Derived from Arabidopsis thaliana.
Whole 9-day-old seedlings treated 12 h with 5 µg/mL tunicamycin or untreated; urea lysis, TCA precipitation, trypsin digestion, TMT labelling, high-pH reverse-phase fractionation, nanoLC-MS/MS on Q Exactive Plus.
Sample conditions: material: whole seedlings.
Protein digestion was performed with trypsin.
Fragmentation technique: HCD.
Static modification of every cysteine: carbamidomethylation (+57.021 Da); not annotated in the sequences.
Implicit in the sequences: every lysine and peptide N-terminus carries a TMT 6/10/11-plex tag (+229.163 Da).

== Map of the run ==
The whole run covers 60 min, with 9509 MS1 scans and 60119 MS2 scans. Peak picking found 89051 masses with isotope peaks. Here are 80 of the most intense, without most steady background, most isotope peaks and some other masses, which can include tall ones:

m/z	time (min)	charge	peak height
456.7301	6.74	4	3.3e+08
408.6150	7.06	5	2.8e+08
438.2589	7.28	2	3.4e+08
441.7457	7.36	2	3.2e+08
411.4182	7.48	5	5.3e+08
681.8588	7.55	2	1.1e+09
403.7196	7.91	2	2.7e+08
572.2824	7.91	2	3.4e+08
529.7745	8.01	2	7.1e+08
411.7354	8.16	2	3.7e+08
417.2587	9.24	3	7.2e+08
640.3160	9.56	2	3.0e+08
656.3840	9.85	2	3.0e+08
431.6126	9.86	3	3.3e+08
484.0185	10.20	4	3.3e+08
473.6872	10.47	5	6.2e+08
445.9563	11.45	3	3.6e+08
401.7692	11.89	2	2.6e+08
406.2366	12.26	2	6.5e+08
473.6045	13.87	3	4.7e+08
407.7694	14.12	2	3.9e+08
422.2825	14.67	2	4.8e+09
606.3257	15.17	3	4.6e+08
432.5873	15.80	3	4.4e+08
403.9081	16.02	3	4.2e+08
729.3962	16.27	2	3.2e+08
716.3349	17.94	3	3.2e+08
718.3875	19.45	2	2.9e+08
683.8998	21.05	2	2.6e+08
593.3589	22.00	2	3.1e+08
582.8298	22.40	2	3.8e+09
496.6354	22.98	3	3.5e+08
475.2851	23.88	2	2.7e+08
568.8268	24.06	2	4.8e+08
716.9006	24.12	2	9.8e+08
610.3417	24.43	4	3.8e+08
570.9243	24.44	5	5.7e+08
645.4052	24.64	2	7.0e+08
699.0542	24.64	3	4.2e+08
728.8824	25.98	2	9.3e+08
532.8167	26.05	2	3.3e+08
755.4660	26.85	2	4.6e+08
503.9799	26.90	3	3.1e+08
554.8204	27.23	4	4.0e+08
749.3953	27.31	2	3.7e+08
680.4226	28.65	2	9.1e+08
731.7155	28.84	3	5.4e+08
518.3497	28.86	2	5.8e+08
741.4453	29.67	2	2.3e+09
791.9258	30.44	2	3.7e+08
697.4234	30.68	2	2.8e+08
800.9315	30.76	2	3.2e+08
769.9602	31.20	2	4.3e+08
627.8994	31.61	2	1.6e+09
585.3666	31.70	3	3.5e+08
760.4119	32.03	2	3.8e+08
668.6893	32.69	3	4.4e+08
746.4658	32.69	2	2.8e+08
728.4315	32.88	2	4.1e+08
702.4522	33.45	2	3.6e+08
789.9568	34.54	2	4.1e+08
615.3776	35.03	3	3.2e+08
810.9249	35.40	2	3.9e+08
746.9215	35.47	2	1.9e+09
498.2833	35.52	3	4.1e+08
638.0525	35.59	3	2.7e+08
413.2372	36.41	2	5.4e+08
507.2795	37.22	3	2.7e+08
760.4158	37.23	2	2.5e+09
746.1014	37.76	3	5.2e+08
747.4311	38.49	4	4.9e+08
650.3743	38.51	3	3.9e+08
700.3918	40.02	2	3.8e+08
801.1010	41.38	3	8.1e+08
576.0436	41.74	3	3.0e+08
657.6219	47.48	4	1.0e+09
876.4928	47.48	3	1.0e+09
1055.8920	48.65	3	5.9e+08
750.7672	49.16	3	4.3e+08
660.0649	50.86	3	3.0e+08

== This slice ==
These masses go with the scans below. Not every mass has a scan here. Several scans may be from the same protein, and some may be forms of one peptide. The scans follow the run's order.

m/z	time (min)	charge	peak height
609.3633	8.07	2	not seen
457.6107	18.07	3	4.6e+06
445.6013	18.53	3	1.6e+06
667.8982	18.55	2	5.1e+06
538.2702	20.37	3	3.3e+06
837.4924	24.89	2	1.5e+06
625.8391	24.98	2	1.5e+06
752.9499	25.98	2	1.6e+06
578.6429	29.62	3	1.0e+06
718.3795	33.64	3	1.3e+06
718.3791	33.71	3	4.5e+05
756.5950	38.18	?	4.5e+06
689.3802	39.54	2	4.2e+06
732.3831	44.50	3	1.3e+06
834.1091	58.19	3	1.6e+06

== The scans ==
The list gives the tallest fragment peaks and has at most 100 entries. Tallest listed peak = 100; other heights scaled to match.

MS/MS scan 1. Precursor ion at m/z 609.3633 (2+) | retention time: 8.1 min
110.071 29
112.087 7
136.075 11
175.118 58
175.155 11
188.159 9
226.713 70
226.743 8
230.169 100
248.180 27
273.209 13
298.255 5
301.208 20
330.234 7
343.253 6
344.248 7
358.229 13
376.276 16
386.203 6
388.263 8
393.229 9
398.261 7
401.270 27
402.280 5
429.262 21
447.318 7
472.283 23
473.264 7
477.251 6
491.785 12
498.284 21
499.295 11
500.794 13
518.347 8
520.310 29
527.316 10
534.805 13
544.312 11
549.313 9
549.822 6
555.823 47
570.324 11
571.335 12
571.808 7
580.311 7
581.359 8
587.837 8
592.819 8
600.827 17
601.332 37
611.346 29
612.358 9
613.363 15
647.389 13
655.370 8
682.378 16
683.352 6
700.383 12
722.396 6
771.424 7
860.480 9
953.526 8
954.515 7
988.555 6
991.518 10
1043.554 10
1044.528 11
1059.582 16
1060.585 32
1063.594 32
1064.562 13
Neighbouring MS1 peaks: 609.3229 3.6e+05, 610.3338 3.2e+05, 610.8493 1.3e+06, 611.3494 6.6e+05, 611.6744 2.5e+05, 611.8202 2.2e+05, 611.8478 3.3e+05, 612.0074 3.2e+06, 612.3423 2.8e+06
Proposed peptide: QNVEAAK
How sure: 90%
Close rivals: none
Source protein: Large ribosomal subunit protein uL30y (RPL7B, P60040)
Annotated peaks:
- 230.169: cleaved tag
- 330.234: a1
- 358.229: b1
- 376.276: y1
- 447.318: y2
- 472.283: b2
- 518.347: y3
- 571.335: b3
- 647.389: y4
- 682.378: b4-H2O
- 683.352: b4-NH3
- 700.383: b4
- 771.424: b5
- 860.480: y6

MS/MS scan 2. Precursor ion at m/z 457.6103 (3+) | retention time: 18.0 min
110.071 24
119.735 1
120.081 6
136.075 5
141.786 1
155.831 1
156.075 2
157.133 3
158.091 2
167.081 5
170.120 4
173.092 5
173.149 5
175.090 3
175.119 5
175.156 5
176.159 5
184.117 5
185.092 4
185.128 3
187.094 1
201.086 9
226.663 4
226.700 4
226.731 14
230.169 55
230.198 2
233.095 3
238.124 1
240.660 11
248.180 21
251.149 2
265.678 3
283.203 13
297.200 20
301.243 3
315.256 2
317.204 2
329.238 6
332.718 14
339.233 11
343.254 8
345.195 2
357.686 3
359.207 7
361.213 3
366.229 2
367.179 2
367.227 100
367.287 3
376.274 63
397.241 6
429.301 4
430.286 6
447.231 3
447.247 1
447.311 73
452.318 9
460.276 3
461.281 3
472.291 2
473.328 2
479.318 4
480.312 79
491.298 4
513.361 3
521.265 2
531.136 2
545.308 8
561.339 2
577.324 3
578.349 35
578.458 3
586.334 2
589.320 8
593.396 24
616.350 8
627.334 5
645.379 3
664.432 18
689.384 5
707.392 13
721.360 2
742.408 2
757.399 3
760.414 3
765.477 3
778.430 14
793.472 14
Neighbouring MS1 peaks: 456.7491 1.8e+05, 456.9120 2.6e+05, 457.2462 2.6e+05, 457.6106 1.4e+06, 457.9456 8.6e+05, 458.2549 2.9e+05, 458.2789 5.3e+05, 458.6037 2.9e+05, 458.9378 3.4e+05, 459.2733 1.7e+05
Proposed peptide: HILAEMAK
How sure: 99%
Close rivals: none
Source protein: Polyribonucleotide nucleotidyltransferase 1, chloroplastic (PNP1, Q8GZQ3)
Annotated peaks:
- 110.071: imm H
- 157.133: int(LA-CO)
- 173.092: int(AE-CO)
- 184.117: b1++
- 185.128: int(LA)
- 201.086: int(AE)
- 230.169: cleaved tag
- 240.660: b2++
- 297.200: b3++
- 332.718: b4++
- 339.233: a1
- 345.195: y4-H2O++
- 367.227: b1
- 376.274: y1
- 397.241: b5++
- 429.301: y2-H2O
- 430.286: y2-NH3
- 447.311: y2
- 452.318: a2
- 480.312: b2
- 578.349: y3
- 593.396: b3
- 664.432: b4
- 689.384: y4-H2O
- 707.392: y4
- 760.414: y5-H2O
- 765.477: a5
- 778.430: y5
- 793.472: b5

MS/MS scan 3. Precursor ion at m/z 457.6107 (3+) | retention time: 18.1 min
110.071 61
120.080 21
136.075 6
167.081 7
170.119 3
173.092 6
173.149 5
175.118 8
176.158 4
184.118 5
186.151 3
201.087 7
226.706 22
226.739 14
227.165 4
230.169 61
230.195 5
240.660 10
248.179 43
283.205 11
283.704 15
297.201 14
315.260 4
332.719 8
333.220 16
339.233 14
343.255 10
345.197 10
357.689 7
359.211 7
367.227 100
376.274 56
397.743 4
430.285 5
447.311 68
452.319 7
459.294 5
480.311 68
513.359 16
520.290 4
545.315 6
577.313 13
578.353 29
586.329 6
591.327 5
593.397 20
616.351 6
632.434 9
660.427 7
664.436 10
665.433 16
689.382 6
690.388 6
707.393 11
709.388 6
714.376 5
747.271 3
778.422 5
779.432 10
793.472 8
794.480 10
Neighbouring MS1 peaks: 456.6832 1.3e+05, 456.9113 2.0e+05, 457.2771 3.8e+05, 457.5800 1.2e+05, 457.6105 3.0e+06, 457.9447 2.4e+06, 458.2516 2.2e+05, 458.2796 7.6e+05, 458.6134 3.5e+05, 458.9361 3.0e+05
Same precursor as scan 2 and at about the same time. Shared peaks include that scan's b4, b4++, b5, y1, y2, y3, y4 and y5.
Proposed peptide: HILAEMAK
How sure: 99%
Close rivals: none
Source protein: Polyribonucleotide nucleotidyltransferase 1, chloroplastic (PNP1, Q8GZQ3)
Annotated peaks:
- 110.071: imm H
- 173.092: int(AE-CO)
- 184.118: b1++
- 201.087: int(AE)
- 230.169: cleaved tag
- 240.660: b2++
- 297.201: b3++
- 332.719: b4++
- 339.233: a1
- 345.197: y4-H2O++
- 367.227: b1
- 376.274: y1
- 430.285: y2-NH3
- 447.311: y2
- 452.319: a2
- 480.311: b2
- 578.353: y3
- 593.397: b3
- 664.436: b4
- 689.382: y4-H2O
- 707.393: y4
- 778.422: y5
- 793.472: b5

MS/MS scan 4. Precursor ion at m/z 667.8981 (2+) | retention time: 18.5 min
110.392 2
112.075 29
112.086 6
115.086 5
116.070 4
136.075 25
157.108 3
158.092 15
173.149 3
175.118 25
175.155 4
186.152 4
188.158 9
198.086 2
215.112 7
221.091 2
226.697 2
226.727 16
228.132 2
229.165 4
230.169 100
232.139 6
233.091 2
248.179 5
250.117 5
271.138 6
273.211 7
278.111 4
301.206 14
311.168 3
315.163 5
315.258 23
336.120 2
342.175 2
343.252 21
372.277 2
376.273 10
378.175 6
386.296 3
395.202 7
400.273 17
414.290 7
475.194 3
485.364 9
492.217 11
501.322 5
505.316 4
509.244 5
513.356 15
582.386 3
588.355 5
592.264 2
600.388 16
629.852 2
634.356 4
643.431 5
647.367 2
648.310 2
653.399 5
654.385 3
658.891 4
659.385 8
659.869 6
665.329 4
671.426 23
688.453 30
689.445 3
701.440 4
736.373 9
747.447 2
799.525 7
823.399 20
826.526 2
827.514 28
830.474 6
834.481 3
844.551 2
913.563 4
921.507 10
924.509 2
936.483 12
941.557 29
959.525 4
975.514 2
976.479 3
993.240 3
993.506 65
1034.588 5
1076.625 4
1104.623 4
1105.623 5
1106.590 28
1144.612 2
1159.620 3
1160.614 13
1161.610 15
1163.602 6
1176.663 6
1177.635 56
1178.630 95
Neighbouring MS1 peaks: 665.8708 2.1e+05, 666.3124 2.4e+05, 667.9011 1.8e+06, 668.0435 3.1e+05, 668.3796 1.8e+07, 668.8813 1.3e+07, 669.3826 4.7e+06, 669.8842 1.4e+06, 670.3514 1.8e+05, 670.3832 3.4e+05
Proposed peptide: AISSLEEK
How sure: 90%
Close rivals: none
Source protein: Polyribonucleotide nucleotidyltransferase 1, chloroplastic (PNP1, Q8GZQ3)
Annotated peaks:
- 230.169: cleaved tag
- 273.211: a1
- 301.206: b1
- 376.273: y1
- 386.296: a2
- 414.290: b2
- 501.322: b3
- 505.316: y2
- 588.355: b4
- 634.356: y3
- 658.891: precursor-H2O++
- 659.385: precursor-NH3++
- 701.440: b5
- 747.447: y4
- 830.474: b6
- 834.481: y5
- 921.507: y6
- 959.525: b7
- 1034.588: y7

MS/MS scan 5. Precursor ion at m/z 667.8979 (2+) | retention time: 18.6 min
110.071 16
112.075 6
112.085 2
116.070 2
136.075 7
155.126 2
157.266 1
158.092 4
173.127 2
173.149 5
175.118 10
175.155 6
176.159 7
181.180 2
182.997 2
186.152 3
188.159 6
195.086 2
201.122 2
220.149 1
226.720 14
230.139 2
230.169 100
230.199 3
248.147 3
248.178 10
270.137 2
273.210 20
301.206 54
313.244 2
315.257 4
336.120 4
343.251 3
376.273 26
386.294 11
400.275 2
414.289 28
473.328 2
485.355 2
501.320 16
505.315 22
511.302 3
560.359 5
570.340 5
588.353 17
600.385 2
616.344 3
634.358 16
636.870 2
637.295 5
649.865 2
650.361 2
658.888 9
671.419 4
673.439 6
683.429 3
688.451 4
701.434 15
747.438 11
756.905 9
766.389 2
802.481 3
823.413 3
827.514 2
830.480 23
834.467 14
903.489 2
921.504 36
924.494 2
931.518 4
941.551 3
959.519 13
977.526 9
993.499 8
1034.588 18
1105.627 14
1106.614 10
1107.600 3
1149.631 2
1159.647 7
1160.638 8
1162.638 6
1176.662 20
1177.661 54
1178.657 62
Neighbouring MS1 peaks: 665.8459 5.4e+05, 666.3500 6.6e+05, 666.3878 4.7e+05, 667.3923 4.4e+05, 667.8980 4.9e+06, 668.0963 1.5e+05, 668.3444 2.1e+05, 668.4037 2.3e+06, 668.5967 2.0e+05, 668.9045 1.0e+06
Same precursor as scan 4 and at about the same time. Shared peaks include scan 4's b7, y1, y2, y3, y4, y5, y6 and y7.
Proposed peptide: AISSLEEK
How sure: 99%
Close rivals: none
Source protein: Polyribonucleotide nucleotidyltransferase 1, chloroplastic (PNP1, Q8GZQ3)
Annotated peaks:
- 173.127: int(IS-CO)
- 201.122: int(IS)
- 230.169: cleaved tag
- 273.210: a1
- 301.206: b1
- 376.273: y1
- 386.294: a2
- 414.289: b2
- 473.328: a3
- 501.320: b3
- 505.315: y2
- 560.359: a4
- 570.340: b4-H2O
- 588.353: b4
- 616.344: y3-H2O
- 634.358: y3
- 658.888: precursor-H2O++
- 673.439: a5
- 683.429: b5-H2O
- 701.434: b5
- 747.438: y4
- 802.481: a6
- 830.480: b6
- 834.467: y5
- 903.489: y6-H2O
- 921.504: y6
- 931.518: a7
- 959.519: b7
- 1034.588: y7

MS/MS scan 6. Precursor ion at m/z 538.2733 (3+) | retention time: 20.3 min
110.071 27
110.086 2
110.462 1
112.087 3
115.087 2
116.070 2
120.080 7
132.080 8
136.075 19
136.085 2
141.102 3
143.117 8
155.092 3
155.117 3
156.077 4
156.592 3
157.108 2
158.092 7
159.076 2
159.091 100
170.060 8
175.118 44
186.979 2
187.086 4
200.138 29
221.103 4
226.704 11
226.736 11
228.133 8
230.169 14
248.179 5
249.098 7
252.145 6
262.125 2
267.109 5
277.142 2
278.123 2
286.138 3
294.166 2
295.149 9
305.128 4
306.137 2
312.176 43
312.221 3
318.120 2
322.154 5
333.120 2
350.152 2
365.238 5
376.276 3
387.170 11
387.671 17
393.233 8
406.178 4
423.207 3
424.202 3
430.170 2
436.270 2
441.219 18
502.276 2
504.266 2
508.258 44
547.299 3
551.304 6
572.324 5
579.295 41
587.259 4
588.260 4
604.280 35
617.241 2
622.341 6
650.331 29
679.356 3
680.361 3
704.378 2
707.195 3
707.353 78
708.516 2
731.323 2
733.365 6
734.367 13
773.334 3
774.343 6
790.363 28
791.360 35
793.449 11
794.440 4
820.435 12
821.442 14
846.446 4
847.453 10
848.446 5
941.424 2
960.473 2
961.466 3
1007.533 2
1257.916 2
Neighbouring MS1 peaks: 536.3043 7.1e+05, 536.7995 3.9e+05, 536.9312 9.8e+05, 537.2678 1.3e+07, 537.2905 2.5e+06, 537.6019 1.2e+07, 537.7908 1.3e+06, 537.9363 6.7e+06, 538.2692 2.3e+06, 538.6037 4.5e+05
Proposed peptide: YDAAGIWYEHR as its M+3 isotope
How sure: 99%
Close rivals: none
Source protein: Cytosolic isocitrate dehydrogenase [NADP] (CICDH, Q9SRZ6)
Annotated peaks:
- 110.071: imm H
- 112.087: imm R-NH3
- 136.075: imm Y
- 156.592: y2++
- 157.108: y1-H2O
- 158.092: y1-NH3
- 159.091: imm W
- 175.118: y1
- 230.169: cleaved tag
- 249.098: int(EH-H2O)
- 267.109: int(EH)
- 294.166: y2-H2O
- 295.149: y2-NH3
- 312.176: y2
- 322.154: int(WY-CO)
- 350.152: int(WY)
- 365.238: a1
- 387.170: y5-NH3++
- 387.671: y5-NH3++ isotope
- 393.233: b1
- 423.207: y3-H2O
- 430.170: int(YEH)
- 441.219: y3
- 508.258: b2
- 551.304: a3
- 579.295: b3
- 587.259: y4-NH3
- 588.260: y4-NH3 isotope
- 604.280: y4
- 622.341: a4
- 650.331: b4
- 679.356: a5
- 680.361: a5 isotope
- 707.353: b5
- 773.334: y5-NH3
- 774.343: y5-NH3 isotope
- 790.363: y5
- 791.360: y5 isotope
- 820.435: b6
- 821.442: b6 isotope
- 960.473: y7
- 961.466: y7 isotope

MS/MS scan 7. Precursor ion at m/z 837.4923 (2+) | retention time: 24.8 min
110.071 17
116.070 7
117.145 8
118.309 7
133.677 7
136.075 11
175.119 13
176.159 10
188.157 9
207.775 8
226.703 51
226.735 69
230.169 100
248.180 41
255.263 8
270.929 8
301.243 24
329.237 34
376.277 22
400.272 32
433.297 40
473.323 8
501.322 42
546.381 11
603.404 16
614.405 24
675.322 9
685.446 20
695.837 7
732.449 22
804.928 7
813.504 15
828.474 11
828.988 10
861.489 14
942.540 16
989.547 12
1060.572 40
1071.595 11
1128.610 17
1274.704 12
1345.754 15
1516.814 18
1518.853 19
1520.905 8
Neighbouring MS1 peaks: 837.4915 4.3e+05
Proposed peptide: VATIAQEEGLGK
How sure: 99%
Close rivals: none
Source protein: Glycerol-3-phosphate dehydrogenase SDP6, mitochondrial (SDP6, Q9SS48)
Annotated peaks:
- 230.169: cleaved tag
- 301.243: a1
- 329.237: b1
- 376.277: y1
- 400.272: b2
- 433.297: y2
- 473.323: a3
- 501.322: b3
- 546.381: y3
- 603.404: y4
- 614.405: b4
- 685.446: b5
- 732.449: y5
- 813.504: b6
- 828.988: precursor-NH3++
- 861.489: y6
- 942.540: b7
- 989.547: y7
- 1060.572: y8
- 1071.595: b8
- 1128.610: b9
- 1274.704: y10
- 1345.754: y11

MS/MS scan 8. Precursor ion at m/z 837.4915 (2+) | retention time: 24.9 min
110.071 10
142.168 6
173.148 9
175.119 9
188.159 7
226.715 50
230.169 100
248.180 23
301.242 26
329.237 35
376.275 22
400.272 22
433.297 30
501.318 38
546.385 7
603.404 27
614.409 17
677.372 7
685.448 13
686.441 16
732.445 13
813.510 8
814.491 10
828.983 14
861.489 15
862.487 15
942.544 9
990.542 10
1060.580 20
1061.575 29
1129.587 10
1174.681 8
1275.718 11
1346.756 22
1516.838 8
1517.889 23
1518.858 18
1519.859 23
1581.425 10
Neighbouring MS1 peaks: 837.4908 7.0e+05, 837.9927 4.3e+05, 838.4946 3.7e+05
Same precursor as scan 7 and at about the same time. The peaks in common include that scan's b7, y1, y2, y3, y4, y5, y6 and y8.
Proposed peptide: VATIAQEEGLGK
How sure: 99%
Close rivals: none
Source protein: Glycerol-3-phosphate dehydrogenase SDP6, mitochondrial (SDP6, Q9SS48)
Annotated peaks:
- 230.169: cleaved tag
- 301.242: a1
- 329.237: b1
- 376.275: y1
- 400.272: b2
- 433.297: y2
- 501.318: b3
- 546.385: y3
- 603.404: y4
- 614.409: b4
- 685.448: b5
- 732.445: y5
- 813.510: b6
- 828.983: precursor-NH3++
- 861.489: y6
- 862.487: y6 isotope
- 942.544: b7
- 1060.580: y8

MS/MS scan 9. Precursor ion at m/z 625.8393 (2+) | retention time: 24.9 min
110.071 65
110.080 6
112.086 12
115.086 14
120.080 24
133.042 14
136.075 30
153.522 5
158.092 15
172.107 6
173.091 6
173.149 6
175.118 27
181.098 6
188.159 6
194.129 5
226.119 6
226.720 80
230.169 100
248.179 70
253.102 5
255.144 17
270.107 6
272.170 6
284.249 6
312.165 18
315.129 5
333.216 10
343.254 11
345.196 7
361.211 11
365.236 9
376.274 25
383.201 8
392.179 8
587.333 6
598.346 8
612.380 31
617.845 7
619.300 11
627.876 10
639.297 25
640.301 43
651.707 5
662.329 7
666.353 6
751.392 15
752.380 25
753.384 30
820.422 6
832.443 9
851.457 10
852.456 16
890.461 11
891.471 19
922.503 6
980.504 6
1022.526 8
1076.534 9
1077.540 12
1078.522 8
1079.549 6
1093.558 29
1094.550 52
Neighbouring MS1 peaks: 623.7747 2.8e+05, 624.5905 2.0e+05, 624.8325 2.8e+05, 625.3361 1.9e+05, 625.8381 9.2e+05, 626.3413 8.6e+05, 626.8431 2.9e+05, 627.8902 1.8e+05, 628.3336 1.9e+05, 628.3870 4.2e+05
Proposed peptide: MYDLVAGPR
How sure: 99%
Close rivals: none
Source protein: Glycerol-3-phosphate dehydrogenase SDP6, mitochondrial (SDP6, Q9SS48)
Annotated peaks:
- 112.086: imm R-NH3
- 136.075: imm Y
- 158.092: y1-NH3
- 175.118: y1
- 226.119: int(AGP)
- 230.169: cleaved tag
- 255.144: y2-NH3
- 272.170: y2
- 312.165: y3-NH3
- 333.216: a1
- 361.211: b1
- 383.201: y4-NH3
- 392.179: int(YDL)
- 612.380: y6
- 639.297: b3
- 752.380: b4
- 851.457: b5
- 890.461: y8
- 922.503: b6
- 1076.534: b8

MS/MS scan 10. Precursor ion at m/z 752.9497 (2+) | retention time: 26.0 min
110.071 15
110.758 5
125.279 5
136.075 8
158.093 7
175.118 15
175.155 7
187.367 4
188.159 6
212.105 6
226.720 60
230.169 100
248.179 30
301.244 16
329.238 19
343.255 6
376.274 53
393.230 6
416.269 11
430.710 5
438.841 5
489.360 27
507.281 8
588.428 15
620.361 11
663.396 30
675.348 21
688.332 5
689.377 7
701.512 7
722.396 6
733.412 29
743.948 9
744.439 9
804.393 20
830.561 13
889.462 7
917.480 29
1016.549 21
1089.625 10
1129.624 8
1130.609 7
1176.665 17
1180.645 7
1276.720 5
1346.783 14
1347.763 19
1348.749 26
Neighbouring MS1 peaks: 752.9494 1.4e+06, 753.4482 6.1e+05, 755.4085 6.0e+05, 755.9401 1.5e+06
Proposed peptide: VSSGDELVLK
How sure: 99%
Close rivals: none
Source protein: Polyribonucleotide nucleotidyltransferase 1, chloroplastic (PNP1, Q8GZQ3)
Annotated peaks:
- 230.169: cleaved tag
- 301.244: a1
- 329.238: b1
- 376.274: y1
- 416.269: b2
- 489.360: y2
- 588.428: y3
- 675.348: b5
- 701.512: y4
- 743.948: precursor-H2O++
- 744.439: precursor-NH3++
- 804.393: b6
- 830.561: y5
- 917.480: b7
- 1016.549: b8
- 1089.625: y8
- 1129.624: b9
- 1130.609: b9 isotope
- 1176.665: y9

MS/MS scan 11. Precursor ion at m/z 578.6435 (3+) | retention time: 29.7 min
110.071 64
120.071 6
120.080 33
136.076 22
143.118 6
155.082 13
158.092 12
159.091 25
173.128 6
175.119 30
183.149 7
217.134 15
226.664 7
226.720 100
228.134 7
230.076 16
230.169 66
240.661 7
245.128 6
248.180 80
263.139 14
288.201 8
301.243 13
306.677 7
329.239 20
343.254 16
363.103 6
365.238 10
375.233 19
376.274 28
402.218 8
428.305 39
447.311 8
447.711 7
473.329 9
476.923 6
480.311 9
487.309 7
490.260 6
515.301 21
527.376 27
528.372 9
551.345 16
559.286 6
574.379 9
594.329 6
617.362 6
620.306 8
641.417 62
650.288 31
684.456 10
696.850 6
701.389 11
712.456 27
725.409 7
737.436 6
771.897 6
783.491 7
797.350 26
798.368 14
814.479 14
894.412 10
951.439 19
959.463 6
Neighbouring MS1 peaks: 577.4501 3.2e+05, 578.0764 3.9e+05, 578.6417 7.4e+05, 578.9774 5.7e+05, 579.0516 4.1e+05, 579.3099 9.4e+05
Proposed peptide: VVVNAAGPFCDSIR
How sure: 99%
Close rivals: none
Source protein: Glycerol-3-phosphate dehydrogenase SDP6, mitochondrial (SDP6, Q9SS48)
Annotated peaks:
- 120.080: imm F
- 158.092: y1-NH3
- 175.119: y1
- 230.169: cleaved tag
- 288.201: y2
- 301.243: a1
- 329.239: b1
- 375.233: y3
- 428.305: b2
- 447.711: y7++
- 490.260: y4
- 527.376: b3
- 528.372: b3 isotope
- 641.417: b4
- 650.288: y5
- 684.456: a5
- 712.456: b5
- 783.491: b6
- 797.350: y6
- 894.412: y7
- 951.439: y8

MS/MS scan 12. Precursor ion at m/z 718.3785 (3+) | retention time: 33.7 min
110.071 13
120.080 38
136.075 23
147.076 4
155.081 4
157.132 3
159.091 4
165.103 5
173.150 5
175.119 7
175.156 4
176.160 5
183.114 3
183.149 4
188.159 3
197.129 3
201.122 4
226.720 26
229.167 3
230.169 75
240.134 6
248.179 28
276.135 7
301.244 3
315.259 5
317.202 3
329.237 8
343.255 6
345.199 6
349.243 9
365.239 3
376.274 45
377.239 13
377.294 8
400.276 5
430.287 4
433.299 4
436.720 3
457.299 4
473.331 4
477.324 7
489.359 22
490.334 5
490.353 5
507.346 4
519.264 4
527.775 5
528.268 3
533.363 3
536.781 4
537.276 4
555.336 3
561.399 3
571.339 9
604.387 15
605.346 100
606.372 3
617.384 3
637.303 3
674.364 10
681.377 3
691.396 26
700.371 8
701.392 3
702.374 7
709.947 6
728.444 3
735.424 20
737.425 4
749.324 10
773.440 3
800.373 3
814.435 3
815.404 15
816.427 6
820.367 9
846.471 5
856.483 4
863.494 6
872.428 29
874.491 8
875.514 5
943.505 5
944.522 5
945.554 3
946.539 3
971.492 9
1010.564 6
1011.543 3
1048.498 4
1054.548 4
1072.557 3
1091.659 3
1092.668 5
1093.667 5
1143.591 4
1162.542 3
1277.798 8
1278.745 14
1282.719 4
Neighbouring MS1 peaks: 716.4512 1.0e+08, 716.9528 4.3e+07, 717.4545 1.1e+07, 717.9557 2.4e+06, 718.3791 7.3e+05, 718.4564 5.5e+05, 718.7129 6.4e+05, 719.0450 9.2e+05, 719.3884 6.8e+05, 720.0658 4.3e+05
Proposed peptide: VAGNEDGVTAFQMDIK
How sure: 99%
Close rivals: none
Source protein: Polyribonucleotide nucleotidyltransferase 1, chloroplastic (PNP1, Q8GZQ3)
Annotated peaks:
- 120.080: imm F
- 230.169: cleaved tag
- 301.244: a1
- 329.237: b1
- 376.274: y1
- 400.276: b2
- 457.299: b3
- 489.359: y2
- 571.339: b4
- 604.387: y3
- 700.371: b5
- 735.424: y4
- 815.404: b6
- 846.471: y5-NH3
- 863.494: y5
- 872.428: b7
- 943.505: a8
- 944.522: a8 isotope
- 971.492: b8
- 1010.564: y6
- 1054.548: b9-H2O
- 1072.557: b9
- 1143.591: b10

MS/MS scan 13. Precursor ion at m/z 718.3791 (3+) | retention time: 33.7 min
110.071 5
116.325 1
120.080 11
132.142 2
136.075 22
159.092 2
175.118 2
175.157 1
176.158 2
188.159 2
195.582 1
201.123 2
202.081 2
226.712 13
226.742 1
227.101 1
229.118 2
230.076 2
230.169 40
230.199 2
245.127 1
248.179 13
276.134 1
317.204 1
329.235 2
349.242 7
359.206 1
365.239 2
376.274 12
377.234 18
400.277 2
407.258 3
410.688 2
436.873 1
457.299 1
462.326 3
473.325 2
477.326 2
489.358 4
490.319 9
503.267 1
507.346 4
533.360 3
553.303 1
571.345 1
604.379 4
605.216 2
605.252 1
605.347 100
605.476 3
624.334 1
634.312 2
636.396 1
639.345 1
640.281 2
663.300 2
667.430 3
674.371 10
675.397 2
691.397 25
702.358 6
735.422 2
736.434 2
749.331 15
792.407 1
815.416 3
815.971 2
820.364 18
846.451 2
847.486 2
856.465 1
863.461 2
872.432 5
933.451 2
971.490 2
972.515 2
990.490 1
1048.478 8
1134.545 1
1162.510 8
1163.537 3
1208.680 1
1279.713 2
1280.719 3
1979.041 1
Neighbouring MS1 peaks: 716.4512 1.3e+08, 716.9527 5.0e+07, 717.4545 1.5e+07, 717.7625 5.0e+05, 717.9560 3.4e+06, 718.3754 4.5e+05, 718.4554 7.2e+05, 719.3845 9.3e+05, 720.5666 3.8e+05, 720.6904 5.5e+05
Same precursor as scan 12 and at about the same time. Recurring here: that scan's b4, b6, b7, b8, y1, y2, y3 and y4.
Proposed peptide: VAGNEDGVTAFQMDIK
How sure: 90%
Close rivals: none
Source protein: Polyribonucleotide nucleotidyltransferase 1, chloroplastic (PNP1, Q8GZQ3)
Annotated peaks:
- 120.080: imm F
- 230.169: cleaved tag
- 329.235: b1
- 359.206: y4-H2O++
- 376.274: y1
- 400.277: b2
- 457.299: b3
- 489.358: y2
- 571.345: b4
- 604.379: y3
- 735.422: y4
- 736.434: y4 isotope
- 815.416: b6
- 846.451: y5-NH3
- 863.461: y5
- 872.432: b7
- 971.490: b8

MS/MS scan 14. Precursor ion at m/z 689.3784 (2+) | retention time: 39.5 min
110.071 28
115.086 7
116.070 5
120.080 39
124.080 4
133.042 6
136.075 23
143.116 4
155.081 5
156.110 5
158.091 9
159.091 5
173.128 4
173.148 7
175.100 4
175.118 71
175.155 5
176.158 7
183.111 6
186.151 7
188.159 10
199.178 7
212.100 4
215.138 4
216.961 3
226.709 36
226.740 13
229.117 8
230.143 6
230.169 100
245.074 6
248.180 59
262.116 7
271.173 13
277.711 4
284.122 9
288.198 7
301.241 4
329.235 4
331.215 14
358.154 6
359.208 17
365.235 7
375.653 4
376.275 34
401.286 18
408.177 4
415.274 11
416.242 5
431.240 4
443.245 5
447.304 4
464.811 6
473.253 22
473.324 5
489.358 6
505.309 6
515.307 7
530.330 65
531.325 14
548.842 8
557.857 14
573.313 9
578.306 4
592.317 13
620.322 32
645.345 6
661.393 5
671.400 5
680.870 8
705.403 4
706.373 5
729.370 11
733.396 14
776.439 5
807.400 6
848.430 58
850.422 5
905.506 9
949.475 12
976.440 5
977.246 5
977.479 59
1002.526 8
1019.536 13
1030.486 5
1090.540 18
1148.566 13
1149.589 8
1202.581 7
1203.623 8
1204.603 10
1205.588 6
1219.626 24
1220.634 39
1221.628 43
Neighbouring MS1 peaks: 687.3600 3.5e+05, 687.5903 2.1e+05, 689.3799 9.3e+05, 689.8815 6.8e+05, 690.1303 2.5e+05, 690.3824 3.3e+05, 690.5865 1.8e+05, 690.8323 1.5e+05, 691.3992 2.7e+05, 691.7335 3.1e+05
Proposed peptide: ENFIN[Deamidated]ELIR
How sure: 99%
Close rivals: none
Source protein: Large ribosomal subunit protein uL30y (RPL7B, P60040)
Annotated peaks:
- 120.080: imm F
- 158.091: y1-NH3
- 175.118: y1
- 230.169: cleaved tag
- 271.173: y2-NH3
- 288.198: y2
- 331.215: a1
- 358.154: int(IN[Deamidated]E)
- 359.208: b1
- 401.286: y3
- 473.253: b2
- 530.330: y4
- 531.325: y4 isotope
- 592.317: a3
- 620.322: b3
- 645.345: y5
- 680.870: precursor-NH3++
- 705.403: a4
- 733.396: b4
- 848.430: b5
- 905.506: y7
- 949.475: a6
- 977.479: b6
- 1002.526: y8-NH3
- 1019.536: y8
- 1090.540: b7
- 1203.623: b8

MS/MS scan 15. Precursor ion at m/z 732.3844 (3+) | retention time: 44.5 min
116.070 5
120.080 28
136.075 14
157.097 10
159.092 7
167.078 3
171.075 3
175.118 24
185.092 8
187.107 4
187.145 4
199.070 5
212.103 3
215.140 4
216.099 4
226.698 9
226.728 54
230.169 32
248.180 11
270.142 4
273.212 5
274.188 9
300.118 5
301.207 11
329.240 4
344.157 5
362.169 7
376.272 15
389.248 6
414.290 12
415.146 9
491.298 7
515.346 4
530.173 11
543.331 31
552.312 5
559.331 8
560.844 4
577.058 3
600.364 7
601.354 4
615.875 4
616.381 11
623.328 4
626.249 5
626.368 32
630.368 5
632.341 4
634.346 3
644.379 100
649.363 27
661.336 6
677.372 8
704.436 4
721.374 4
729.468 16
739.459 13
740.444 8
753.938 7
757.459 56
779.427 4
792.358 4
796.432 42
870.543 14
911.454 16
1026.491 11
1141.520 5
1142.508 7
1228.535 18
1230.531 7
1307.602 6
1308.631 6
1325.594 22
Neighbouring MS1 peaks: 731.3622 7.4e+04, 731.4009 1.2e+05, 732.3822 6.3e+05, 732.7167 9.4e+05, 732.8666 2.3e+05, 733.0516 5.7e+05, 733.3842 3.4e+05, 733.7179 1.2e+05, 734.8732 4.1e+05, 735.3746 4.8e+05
Proposed peptide: ALETILPSDDDFPYTIR
How sure: 99%
Close rivals: none
Source protein: Polyribonucleotide nucleotidyltransferase 1, chloroplastic (PNP1, Q8GZQ3)
Annotated peaks:
- 120.080: imm F
- 136.075: imm Y
- 157.097: int(PS-CO)
- 167.078: int(PS-H2O)
- 175.118: y1
- 185.092: int(PS)
- 187.145: int(TI-CO)
- 215.140: int(TI)
- 230.169: cleaved tag
- 273.212: a1
- 300.118: int(PSD)
- 301.207: b1
- 344.157: int(PYT-H2O)
- 362.169: int(PYT)
- 389.248: y3
- 414.290: b2
- 415.146: int(PSDD)
- 530.173: int(PSDDD)
- 543.331: b3
- 552.312: y4
- 616.381: a4
- 626.368: b4-H2O
- 632.341: y5-NH3
- 644.379: b4
- 649.363: y5
- 729.468: a5
- 739.459: b5-H2O
- 757.459: b5
- 796.432: y6
- 870.543: b6
- 911.454: y7
- 1026.491: y8
- 1141.520: y9
- 1142.508: y9 isotope
- 1228.535: y10
- 1325.594: y11

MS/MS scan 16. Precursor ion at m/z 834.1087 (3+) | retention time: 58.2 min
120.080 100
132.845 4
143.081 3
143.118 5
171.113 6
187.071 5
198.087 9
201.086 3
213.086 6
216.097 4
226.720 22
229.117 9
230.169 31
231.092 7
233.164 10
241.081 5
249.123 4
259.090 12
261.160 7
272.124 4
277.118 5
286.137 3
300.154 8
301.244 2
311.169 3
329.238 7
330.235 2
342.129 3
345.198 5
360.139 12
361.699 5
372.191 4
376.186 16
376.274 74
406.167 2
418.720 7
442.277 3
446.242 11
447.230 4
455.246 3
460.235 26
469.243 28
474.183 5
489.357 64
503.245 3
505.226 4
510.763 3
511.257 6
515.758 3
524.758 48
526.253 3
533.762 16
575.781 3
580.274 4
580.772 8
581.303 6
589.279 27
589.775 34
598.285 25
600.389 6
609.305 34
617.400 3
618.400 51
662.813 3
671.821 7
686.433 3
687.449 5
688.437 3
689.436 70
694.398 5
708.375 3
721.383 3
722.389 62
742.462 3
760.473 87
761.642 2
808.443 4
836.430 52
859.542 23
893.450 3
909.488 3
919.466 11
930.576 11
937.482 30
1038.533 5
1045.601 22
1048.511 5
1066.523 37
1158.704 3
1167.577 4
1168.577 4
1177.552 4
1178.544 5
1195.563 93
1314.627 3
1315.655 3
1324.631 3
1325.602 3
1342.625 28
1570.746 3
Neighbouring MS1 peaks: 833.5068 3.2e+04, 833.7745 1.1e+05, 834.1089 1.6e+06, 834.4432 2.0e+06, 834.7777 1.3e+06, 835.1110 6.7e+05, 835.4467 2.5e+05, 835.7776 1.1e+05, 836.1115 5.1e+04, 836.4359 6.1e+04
Proposed peptide: DTYLNTEEFIDAVAAELK
How sure: 99%
Close rivals: none
Source protein: Cytosolic isocitrate dehydrogenase [NADP] (CICDH, Q9SRZ6)
Annotated peaks:
- 120.080: imm F
- 143.081: int(AA)
- 143.118: int(AV-CO)
- 171.113: int(AV)
- 187.071: int(DA)
- 198.087: int(NT-H2O)
- 201.086: int(AE)
- 213.086: int(TE-H2O)
- 216.097: int(NT)
- 229.117: int(ID)
- 230.169: cleaved tag
- 231.092: int(TE)
- 233.164: int(FI-CO)
- 241.081: int(EE-H2O)
- 249.123: int(EF-CO)
- 259.090: int(EE)
- 261.160: int(FI)
- 272.124: int(AAE)
- 277.118: int(EF)
- 286.137: int(DAV)
- 300.154: int(IDA)
- 342.129: int(TEE-H2O)
- 345.198: b1
- 360.139: int(TEE)
- 376.186: int(FID)
- 376.274: y1
- 446.242: b2
- 474.183: int(NTEE)
- 489.357: y2
- 505.226: int(EFID)
- 600.389: y3-H2O
- 609.305: b3
- 618.400: y3
- 689.436: y4
- 694.398: a4
- 722.389: b4
- 742.462: y5-H2O
- 760.473: y5
- 808.443: a5
- 836.430: b5
- 859.542: y6
- 909.488: a6
- 919.466: b6-H2O
- 930.576: y7
- 937.482: b6
- 1038.533: a7
- 1045.601: y8
- 1048.511: b7-H2O
- 1066.523: b7
- 1167.577: a8
- 1168.577: a8 isotope
- 1177.552: b8-H2O
- 1178.544: b8-NH3
- 1195.563: b8
- 1314.627: a9
- 1324.631: b9-H2O
- 1325.602: b9-NH3
- 1342.625: b9
- 1570.746: b11

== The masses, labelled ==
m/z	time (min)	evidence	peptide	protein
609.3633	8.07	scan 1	QNVEAAK	RPL7B
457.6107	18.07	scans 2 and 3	HILAEMAK	PNP1
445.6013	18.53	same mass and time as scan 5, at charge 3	AISSLEEK	PNP1
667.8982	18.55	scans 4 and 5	AISSLEEK	PNP1
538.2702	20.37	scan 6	YDAAGIWYEHR as its M+3 isotope	CICDH
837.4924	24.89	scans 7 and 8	VATIAQEEGLGK	SDP6
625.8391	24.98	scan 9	MYDLVAGPR	SDP6
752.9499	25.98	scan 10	VSSGDELVLK	PNP1
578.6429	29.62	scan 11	VVVNAAGPFCDSIR	SDP6
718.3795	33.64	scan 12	VAGNEDGVTAFQMDIK	PNP1
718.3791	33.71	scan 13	VAGNEDGVTAFQMDIK	PNP1
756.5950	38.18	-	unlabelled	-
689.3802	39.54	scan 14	ENFIN[Deamidated]ELIR	RPL7B
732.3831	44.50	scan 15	ALETILPSDDDFPYTIR	PNP1
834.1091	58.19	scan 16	DTYLNTEEFIDAVAAELK	CICDH

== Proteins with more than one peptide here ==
- Scans 1 and 14: 2 peptides of Large ribosomal subunit protein uL30y (RPL7B, P60040). These scans cover residues 28-34 and 231-239 of its 242 residues.
- Scans 2, 3, 4, 5, 10, 12, 13 and 15: 5 peptides of Polyribonucleotide nucleotidyltransferase 1, chloroplastic (PNP1, Q8GZQ3). These scans cover residues 352-359, 543-559, 634-649, 671-678 and 878-887 of its 922 residues.
- Scans 6 and 16: 2 peptides of Cytosolic isocitrate dehydrogenase [NADP] (CICDH, Q9SRZ6). These scans cover residues 239-249 and 388-405 of its 410 residues.
- Scans 7, 8, 9 and 11: 3 peptides of Glycerol-3-phosphate dehydrogenase SDP6, mitochondrial (SDP6, Q9SS48). These scans cover residues 183-191, 289-302 and 525-536 of its 629 residues.